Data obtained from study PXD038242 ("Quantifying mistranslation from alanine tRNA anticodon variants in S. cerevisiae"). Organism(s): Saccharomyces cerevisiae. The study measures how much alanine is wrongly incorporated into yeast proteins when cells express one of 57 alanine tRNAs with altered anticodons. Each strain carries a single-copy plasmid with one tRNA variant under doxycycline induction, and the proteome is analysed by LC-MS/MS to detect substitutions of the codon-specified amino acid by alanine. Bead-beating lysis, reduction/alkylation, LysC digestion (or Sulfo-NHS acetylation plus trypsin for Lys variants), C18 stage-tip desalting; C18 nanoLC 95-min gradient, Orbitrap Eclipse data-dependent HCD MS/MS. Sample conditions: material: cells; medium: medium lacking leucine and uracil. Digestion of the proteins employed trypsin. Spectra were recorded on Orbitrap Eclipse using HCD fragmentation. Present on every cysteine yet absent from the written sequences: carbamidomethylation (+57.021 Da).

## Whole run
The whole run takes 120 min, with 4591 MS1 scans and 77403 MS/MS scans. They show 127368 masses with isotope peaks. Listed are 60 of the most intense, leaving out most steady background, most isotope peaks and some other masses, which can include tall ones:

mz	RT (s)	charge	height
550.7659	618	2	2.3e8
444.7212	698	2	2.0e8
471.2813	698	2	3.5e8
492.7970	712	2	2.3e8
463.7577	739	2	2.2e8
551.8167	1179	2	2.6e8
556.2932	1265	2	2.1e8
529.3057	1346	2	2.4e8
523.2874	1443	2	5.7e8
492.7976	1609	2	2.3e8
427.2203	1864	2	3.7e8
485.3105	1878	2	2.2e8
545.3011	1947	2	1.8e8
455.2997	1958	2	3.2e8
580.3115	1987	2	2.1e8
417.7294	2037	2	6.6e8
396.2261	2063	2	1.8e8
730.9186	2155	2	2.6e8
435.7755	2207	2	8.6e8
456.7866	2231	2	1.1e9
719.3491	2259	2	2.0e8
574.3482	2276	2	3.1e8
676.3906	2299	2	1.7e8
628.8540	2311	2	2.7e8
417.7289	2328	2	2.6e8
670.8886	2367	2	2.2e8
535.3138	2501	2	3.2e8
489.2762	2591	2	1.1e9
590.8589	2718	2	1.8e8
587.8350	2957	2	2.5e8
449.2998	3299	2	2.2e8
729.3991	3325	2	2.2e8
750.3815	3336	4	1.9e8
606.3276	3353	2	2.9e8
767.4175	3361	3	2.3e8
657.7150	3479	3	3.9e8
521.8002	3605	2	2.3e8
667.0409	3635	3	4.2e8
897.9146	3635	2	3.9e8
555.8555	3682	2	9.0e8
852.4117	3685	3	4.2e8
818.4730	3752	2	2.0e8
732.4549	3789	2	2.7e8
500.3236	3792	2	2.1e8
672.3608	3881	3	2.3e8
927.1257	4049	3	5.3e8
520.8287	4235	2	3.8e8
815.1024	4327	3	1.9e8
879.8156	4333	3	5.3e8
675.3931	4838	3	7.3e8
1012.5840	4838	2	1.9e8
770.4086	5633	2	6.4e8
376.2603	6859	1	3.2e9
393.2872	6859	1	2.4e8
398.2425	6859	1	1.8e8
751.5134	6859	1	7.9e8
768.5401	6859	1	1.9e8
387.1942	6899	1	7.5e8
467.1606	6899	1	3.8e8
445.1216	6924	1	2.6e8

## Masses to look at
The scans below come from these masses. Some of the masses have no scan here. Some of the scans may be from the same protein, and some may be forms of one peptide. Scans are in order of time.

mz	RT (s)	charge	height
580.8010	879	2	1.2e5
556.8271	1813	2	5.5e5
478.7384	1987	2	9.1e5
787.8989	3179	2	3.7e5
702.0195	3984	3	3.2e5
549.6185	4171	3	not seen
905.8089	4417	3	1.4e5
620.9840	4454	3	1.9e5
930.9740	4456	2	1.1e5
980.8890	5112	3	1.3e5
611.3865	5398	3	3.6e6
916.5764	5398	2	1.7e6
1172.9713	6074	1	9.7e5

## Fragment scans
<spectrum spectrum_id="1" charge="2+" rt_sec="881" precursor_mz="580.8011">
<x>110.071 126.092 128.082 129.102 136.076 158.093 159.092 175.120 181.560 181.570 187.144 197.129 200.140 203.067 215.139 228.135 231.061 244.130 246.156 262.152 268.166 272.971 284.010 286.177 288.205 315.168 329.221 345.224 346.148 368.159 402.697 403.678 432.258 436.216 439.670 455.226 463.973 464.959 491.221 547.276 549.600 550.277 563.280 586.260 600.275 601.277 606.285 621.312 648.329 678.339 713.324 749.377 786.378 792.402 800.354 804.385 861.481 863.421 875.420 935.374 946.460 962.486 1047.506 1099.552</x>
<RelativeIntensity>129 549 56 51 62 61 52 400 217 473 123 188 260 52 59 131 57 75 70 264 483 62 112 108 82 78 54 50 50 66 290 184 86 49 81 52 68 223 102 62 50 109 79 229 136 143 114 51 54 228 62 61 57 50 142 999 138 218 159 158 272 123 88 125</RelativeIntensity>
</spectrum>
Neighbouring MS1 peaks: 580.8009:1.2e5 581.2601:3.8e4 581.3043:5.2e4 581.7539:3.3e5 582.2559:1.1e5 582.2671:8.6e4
Proposed sequence: ITAAPTGSTEGR - probable
Protein: Protein ESC8 (ESC8, Q08119)
Peak identities:
175.120	y1
606.285	y6
804.385	y8
402.697	y8^2
875.420	y9
946.460	y10
1047.506	y11
215.139	b2
286.177	b3
158.093	y1-NH3
786.378	y8-H2O
197.129	b2-H2O
268.166	b3-H2O
187.144	a2
244.130	internal-TAA

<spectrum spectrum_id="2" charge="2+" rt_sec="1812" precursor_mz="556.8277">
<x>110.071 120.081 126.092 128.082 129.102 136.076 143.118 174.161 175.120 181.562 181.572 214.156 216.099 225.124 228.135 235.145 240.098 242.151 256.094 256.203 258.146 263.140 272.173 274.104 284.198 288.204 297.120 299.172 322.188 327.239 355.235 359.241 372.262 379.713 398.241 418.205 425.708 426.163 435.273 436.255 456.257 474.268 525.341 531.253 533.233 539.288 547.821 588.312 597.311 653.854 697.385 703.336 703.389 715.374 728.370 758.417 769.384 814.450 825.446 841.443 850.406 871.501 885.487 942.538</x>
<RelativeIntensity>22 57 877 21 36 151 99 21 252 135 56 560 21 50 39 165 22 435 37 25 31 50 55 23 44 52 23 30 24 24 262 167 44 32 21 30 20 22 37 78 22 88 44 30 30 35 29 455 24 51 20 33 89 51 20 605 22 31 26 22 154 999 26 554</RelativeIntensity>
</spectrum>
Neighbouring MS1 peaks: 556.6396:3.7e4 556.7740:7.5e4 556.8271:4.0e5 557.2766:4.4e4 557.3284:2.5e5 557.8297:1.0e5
Proposed sequence: K[Acetyl]ALK[Acetyl]NDAIR - probable
Protein: Mitochondrial division protein 1 (MDV1, P47025)
Peak identities:
175.120	y1
288.204	y2
359.241	y3
474.268	y4
588.312	y5
758.417	y6
379.713	y6^2
871.501	y7
436.255	y7^2
942.538	y8
242.151	b2
355.235	b3
525.341	b4
825.446	b7
456.257	y4-H2O
225.124	b2-NH3
143.118	a1
214.156	a2
327.239	a3
547.821	p-H2O^2
256.203	internal-LK[Acetyl]-CO
284.198	internal-LK[Acetyl]
398.241	internal-LK[Acetyl]N
126.092	imm. K(ac)-NH3

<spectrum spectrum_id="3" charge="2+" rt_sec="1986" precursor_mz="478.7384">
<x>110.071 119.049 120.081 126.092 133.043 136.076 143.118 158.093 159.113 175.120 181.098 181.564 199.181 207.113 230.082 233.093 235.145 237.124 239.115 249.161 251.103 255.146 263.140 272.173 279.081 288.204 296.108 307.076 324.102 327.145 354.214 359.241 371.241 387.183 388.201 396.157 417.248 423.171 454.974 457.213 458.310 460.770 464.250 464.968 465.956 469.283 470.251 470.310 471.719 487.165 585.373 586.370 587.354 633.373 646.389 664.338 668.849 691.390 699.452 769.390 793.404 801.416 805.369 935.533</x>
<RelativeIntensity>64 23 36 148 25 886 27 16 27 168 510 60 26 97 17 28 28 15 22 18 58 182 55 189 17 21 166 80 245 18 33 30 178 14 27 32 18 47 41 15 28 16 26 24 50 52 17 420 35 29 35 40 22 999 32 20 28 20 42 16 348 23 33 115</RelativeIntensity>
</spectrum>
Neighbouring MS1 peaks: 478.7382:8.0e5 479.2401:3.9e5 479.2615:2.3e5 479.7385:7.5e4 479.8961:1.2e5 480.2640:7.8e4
Proposed sequence: YCYVVPR - secure
Protein: Probable ATP-dependent RNA helicase DHR1 (ECM16, Q04217)
Peak identities:
175.120	y1
272.173	y2
371.241	y3
470.310	y4
633.373	y5
793.404	y6
324.102	b2
487.165	b3
158.093	y1-NH3
255.146	y2-NH3
354.214	y3-NH3
296.108	a2
235.145	internal-YV-CO
263.140	internal-YV
423.171	internal-CYV
133.043	imm. C(cam)
136.076	imm. Y

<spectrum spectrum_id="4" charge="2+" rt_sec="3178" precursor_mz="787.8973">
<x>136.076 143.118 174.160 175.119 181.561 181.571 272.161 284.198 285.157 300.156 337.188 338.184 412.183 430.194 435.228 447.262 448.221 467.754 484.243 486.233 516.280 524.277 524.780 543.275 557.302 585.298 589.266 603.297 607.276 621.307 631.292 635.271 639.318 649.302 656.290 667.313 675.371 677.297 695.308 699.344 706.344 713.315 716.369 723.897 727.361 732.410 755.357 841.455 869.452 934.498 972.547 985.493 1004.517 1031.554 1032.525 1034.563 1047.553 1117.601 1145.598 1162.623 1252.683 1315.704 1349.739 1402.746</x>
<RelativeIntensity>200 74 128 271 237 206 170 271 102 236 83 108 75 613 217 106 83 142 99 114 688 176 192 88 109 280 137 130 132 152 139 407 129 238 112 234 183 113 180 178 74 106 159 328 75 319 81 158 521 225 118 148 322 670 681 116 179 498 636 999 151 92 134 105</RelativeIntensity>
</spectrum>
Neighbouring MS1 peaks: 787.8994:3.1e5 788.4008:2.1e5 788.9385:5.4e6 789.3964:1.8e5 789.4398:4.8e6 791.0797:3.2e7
Proposed sequence: no peptide assigned

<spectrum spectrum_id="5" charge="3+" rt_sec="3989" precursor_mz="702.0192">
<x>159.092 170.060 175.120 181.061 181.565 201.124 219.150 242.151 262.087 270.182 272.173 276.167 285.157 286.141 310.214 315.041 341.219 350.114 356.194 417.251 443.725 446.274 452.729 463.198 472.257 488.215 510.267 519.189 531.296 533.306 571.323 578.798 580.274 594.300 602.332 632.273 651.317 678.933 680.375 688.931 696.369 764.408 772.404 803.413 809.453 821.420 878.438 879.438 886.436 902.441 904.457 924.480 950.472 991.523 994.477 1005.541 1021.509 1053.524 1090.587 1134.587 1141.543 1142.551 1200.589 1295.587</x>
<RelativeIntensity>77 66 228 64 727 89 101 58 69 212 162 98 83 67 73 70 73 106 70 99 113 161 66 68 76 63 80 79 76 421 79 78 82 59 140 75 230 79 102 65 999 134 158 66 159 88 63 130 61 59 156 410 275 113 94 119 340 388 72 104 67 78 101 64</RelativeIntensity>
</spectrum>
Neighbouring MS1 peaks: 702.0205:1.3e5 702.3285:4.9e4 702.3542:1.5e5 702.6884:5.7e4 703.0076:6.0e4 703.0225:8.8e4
Proposed sequence: FVK[Acetyl]NASNTFEDIYSK[Acetyl]TR - favoured
Protein: Mitochondrial division protein 1 (MDV1, P47025), if the peptide is right
Peak identities:
175.120	y1
276.167	y2
446.274	y3
533.306	y4
696.369	y5
809.453	y6
924.480	y7
1053.524	y8
1200.589	y9
417.251	b3
531.296	b4
602.332	b5
803.413	b7
904.457	b8
452.729	b8^2
1295.587	b11
886.436	b8-H2O
443.725	b8-H2O^2
219.150	a2
270.182	internal-VK[Acetyl]
285.157	internal-K[Acetyl]N
356.194	internal-K[Acetyl]NA

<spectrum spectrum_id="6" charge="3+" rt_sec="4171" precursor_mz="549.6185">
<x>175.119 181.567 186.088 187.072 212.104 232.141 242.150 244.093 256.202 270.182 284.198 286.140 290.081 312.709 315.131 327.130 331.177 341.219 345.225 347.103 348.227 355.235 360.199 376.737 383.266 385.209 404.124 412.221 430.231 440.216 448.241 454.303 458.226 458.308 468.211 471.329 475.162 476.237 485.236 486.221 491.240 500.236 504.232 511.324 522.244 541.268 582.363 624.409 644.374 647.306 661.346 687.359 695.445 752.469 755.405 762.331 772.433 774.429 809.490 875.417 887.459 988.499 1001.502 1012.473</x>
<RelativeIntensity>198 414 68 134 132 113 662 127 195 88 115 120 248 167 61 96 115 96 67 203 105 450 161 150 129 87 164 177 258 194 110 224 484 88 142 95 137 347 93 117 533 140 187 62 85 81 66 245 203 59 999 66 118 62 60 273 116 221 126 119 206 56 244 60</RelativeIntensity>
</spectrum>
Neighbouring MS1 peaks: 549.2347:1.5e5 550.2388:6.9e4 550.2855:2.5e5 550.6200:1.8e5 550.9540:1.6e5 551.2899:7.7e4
Proposed sequence: not identified

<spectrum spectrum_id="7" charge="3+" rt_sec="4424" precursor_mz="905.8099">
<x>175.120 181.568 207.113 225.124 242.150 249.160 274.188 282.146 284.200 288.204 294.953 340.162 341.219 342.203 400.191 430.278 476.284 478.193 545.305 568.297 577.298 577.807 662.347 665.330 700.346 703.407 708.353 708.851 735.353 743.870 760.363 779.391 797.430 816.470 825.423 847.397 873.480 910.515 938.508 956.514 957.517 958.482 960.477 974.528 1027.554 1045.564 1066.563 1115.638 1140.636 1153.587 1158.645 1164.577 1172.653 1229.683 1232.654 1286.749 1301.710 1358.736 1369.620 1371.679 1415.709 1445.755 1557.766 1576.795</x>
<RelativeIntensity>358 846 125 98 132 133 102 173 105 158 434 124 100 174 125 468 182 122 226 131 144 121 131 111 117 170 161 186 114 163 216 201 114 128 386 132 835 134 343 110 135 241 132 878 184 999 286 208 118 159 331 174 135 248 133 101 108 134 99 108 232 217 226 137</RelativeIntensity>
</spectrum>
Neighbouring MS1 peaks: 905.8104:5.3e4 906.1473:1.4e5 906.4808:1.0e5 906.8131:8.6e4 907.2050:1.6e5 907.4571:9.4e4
Proposed sequence: NERPSIGALQSFDAALATGTK[Acetyl]DGVVR - secure
Protein: Mitochondrial division protein 1 (MDV1, P47025)
Peak identities:
175.120	y1
274.188	y2
430.278	y4
545.305	y5
816.470	y7
873.480	y8
974.528	y9
1045.564	y10
1158.645	y11
1229.683	y12
400.191	b3
825.423	b8
938.508	b9
1066.563	b10
1153.587	b11
577.298	b11^2
1415.709	b13
708.353	b13^2
743.870	b14^2
1557.766	b15
779.391	b15^2
956.514	y9-H2O
1027.554	y10-H2O
1140.636	y11-H2O
568.297	b11-H2O^2
735.353	b14-NH3^2
797.430	a8
910.515	a9
242.150	internal-LQ
478.193	internal-QSFD
708.851	b13^2+i

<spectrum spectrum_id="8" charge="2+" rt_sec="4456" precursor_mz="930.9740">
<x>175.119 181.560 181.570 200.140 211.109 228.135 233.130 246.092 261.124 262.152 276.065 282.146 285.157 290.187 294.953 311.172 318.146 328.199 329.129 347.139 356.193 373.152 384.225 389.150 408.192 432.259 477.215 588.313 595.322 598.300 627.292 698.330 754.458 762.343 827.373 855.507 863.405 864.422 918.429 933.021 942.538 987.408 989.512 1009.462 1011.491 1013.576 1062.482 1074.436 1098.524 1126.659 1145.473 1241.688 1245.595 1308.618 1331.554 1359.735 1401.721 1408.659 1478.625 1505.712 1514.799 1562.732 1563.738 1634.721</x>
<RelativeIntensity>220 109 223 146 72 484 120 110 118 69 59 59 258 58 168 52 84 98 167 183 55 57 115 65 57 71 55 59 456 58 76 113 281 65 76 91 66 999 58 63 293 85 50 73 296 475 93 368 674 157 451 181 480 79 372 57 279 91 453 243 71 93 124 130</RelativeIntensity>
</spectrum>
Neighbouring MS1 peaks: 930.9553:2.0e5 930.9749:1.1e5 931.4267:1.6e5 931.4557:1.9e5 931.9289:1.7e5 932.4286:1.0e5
Proposed sequence: MNTLCDIASTPLANIAR - secure
Protein: Probable ATP-dependent RNA helicase DHR1 (ECM16, Q04217)
Peak identities:
175.119	y1
754.458	y7
855.507	y8
942.538	y9
1013.576	y10
1126.659	y11
1241.688	y12
1401.721	y13
1514.799	y14
246.092	b2
347.139	b3
329.129	b3-H2O
389.150	internal-LCD

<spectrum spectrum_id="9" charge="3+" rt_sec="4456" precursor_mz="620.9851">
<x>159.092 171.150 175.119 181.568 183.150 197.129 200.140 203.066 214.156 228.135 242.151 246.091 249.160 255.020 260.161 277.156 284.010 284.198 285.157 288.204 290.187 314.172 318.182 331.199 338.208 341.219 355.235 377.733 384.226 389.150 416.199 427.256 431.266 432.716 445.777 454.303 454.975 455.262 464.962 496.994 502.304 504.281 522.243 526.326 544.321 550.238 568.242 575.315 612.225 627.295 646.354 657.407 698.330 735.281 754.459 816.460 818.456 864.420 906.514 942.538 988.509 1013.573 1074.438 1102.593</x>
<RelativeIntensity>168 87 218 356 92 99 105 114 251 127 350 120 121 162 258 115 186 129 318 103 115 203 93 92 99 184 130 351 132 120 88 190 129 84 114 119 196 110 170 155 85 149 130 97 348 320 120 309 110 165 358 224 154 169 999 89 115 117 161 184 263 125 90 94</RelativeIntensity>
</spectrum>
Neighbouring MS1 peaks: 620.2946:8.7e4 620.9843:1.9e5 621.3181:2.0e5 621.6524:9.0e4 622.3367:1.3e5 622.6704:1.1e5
The same neutral mass as scan 8, in a different charge state and at about the same time. The peaks in common include scan 8's b2, y1, y7, y9 and y10.
Proposed sequence: MNTLCDIASTPLANIAR - secure
Protein: Probable ATP-dependent RNA helicase DHR1 (ECM16, Q04217)
Peak identities:
175.119	y1
544.321	y5
657.407	y6
754.459	y7
377.733	y7^2
942.538	y9
1013.573	y10
246.091	b2
735.281	b6
389.150	internal-LCD

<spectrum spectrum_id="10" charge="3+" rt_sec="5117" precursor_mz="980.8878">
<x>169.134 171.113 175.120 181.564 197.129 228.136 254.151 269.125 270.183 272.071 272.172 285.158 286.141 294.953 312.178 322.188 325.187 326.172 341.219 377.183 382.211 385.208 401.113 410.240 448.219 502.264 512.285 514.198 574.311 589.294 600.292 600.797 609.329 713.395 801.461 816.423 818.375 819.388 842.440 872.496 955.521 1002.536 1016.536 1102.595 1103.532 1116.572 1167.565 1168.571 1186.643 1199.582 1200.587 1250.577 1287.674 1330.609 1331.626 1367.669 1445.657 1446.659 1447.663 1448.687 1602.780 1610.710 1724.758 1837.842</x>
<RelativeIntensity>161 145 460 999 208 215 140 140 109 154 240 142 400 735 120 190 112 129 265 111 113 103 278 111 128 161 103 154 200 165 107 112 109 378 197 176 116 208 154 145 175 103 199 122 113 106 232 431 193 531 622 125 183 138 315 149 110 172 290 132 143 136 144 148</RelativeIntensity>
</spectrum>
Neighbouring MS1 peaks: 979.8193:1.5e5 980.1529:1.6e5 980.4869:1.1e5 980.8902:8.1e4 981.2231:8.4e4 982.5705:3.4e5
Proposed sequence: K[Acetyl]GLLLTYSK[Acetyl]PLTGQGLK[Acetyl]TVNLSPTER - uncertain
Protein: Probable ATP-dependent RNA helicase DHR1 (ECM16, Q04217), if the peptide is right
Peak identities:
175.120	y1
502.264	y4
589.294	y5
816.423	y7
1016.536	y9
1186.643	y10
228.136	b2
341.219	b3
171.113	b3^2

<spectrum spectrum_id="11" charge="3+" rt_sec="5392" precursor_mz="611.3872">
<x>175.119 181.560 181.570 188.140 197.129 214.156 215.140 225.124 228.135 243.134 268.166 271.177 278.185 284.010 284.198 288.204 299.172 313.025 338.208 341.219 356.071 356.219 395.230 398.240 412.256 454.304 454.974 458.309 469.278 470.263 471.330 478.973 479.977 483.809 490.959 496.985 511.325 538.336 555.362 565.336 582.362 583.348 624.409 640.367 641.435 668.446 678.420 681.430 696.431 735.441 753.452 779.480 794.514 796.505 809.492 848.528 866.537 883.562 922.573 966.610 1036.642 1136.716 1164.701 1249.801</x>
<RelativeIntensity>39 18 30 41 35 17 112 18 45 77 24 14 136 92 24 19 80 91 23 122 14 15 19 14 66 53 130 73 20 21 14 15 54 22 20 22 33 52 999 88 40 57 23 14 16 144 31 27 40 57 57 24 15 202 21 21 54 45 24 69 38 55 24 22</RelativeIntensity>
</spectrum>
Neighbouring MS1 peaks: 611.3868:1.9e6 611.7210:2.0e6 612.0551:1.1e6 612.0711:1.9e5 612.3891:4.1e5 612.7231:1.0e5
Proposed sequence: ELIGK[Acetyl]LGLK[Acetyl]QIPGIIR - probable
Protein: Nascent polypeptide-associated complex subunit alpha (EGD2, P38879)
Peak identities:
175.119	y1
288.204	y2
458.309	y4
555.362	y5
278.185	y5^2
668.446	y6
796.505	y7
966.610	y8
483.809	y8^2
1136.716	y10
1249.801	y11
243.134	b2
356.219	b3
583.348	b5
696.431	b6
753.452	b7
866.537	b8
1036.642	b9
1164.701	b10
271.177	y2-NH3
538.336	y5-NH3
779.480	y7-NH3
225.124	b2-H2O
338.208	b3-H2O
395.230	b4-H2O
565.336	b5-H2O
678.420	b6-H2O
735.441	b7-H2O
848.528	b8-H2O
215.140	a2
228.135	internal-GK[Acetyl]
268.166	internal-IPG
284.198	internal-K[Acetyl]L
299.172	internal-K[Acetyl]Q
341.219	internal-IGK[Acetyl]
398.240	internal-GK[Acetyl]LG
412.256	internal-LK[Acetyl]Q
454.304	internal-LIGK[Acetyl]
469.278	internal-GLK[Acetyl]Q

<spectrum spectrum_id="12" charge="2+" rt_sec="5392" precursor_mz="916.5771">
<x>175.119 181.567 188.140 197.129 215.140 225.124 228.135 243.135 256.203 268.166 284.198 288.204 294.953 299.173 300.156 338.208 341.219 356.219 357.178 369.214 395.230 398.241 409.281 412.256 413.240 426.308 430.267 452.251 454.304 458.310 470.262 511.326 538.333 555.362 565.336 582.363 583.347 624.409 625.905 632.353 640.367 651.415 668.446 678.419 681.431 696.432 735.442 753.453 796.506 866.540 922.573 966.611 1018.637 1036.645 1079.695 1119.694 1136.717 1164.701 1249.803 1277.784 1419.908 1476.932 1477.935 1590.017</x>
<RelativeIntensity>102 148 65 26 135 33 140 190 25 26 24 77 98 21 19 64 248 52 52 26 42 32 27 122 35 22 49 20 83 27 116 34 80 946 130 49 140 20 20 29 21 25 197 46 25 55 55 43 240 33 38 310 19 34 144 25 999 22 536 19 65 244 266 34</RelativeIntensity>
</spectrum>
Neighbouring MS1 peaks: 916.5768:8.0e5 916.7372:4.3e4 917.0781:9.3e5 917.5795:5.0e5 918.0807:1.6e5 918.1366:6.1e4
The same neutral mass as scan 11, in a different charge state and at about the same time. Shared peaks include that scan's y2, y4, y5, y6, y7, y8, y10 and y11.
Proposed sequence: ELIGK[Acetyl]LGLK[Acetyl]QIPGIIR - probable
Protein: Nascent polypeptide-associated complex subunit alpha (EGD2, P38879)
Peak identities:
175.119	y1
288.204	y2
458.310	y4
555.362	y5
668.446	y6
796.506	y7
966.611	y8
1079.695	y9
1136.717	y10
1249.803	y11
1419.908	y12
1476.932	y13
1590.017	y14
243.135	b2
356.219	b3
413.240	b4
583.347	b5
696.432	b6
753.453	b7
866.540	b8
1036.645	b9
1164.701	b10
1277.784	b11
538.333	y5-NH3
651.415	y6-NH3
1119.694	y10-NH3
225.124	b2-H2O
338.208	b3-H2O
395.230	b4-H2O
565.336	b5-H2O
678.419	b6-H2O
735.442	b7-H2O
1018.637	b9-H2O
215.140	a2
228.135	internal-GK[Acetyl]
256.203	internal-K[Acetyl]L-CO
268.166	internal-IPG
284.198	internal-K[Acetyl]L
299.173	internal-K[Acetyl]Q
341.219	internal-IGK[Acetyl]
398.241	internal-GK[Acetyl]LG
412.256	internal-LK[Acetyl]Q
454.304	internal-LIGK[Acetyl]
1477.935	y13+i

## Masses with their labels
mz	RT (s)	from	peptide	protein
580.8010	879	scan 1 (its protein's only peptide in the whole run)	ITAAPTGSTEGR	ESC8 (rests on one peptide)
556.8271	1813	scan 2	K[Acetyl]ALK[Acetyl]NDAIR	MDV1
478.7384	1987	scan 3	YCYVVPR	ECM16
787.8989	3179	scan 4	unassigned	-
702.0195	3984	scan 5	FVK[Acetyl]NASNTFEDIYSK[Acetyl]TR (uncertain)	MDV1, if the peptide is right
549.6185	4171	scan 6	unassigned	-
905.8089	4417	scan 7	NERPSIGALQSFDAALATGTK[Acetyl]DGVVR	MDV1
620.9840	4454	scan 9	MNTLCDIASTPLANIAR	ECM16
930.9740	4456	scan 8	MNTLCDIASTPLANIAR	ECM16
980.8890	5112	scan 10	K[Acetyl]GLLLTYSK[Acetyl]PLTGQGLK[Acetyl]TVNLSPTER (only a guess)	ECM16, if the peptide is right
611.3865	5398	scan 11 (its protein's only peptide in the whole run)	ELIGK[Acetyl]LGLK[Acetyl]QIPGIIR	EGD2 (rests on one peptide)
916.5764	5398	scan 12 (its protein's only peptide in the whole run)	ELIGK[Acetyl]LGLK[Acetyl]QIPGIIR	EGD2 (rests on one peptide)
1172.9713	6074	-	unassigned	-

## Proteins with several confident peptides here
- Scans 2 and 7: 2 peptides of Mitochondrial division protein 1 (MDV1, P47025). These scans cover residues 321-329 and 564-589 of its 714 residues. Scan 5 may belong here too.
- Scans 3, 8 and 9: 2 peptides of Probable ATP-dependent RNA helicase DHR1 (ECM16, Q04217). These scans cover residues 1167-1183 and 1210-1216 of its 1267 residues. Scan 10 may belong here too.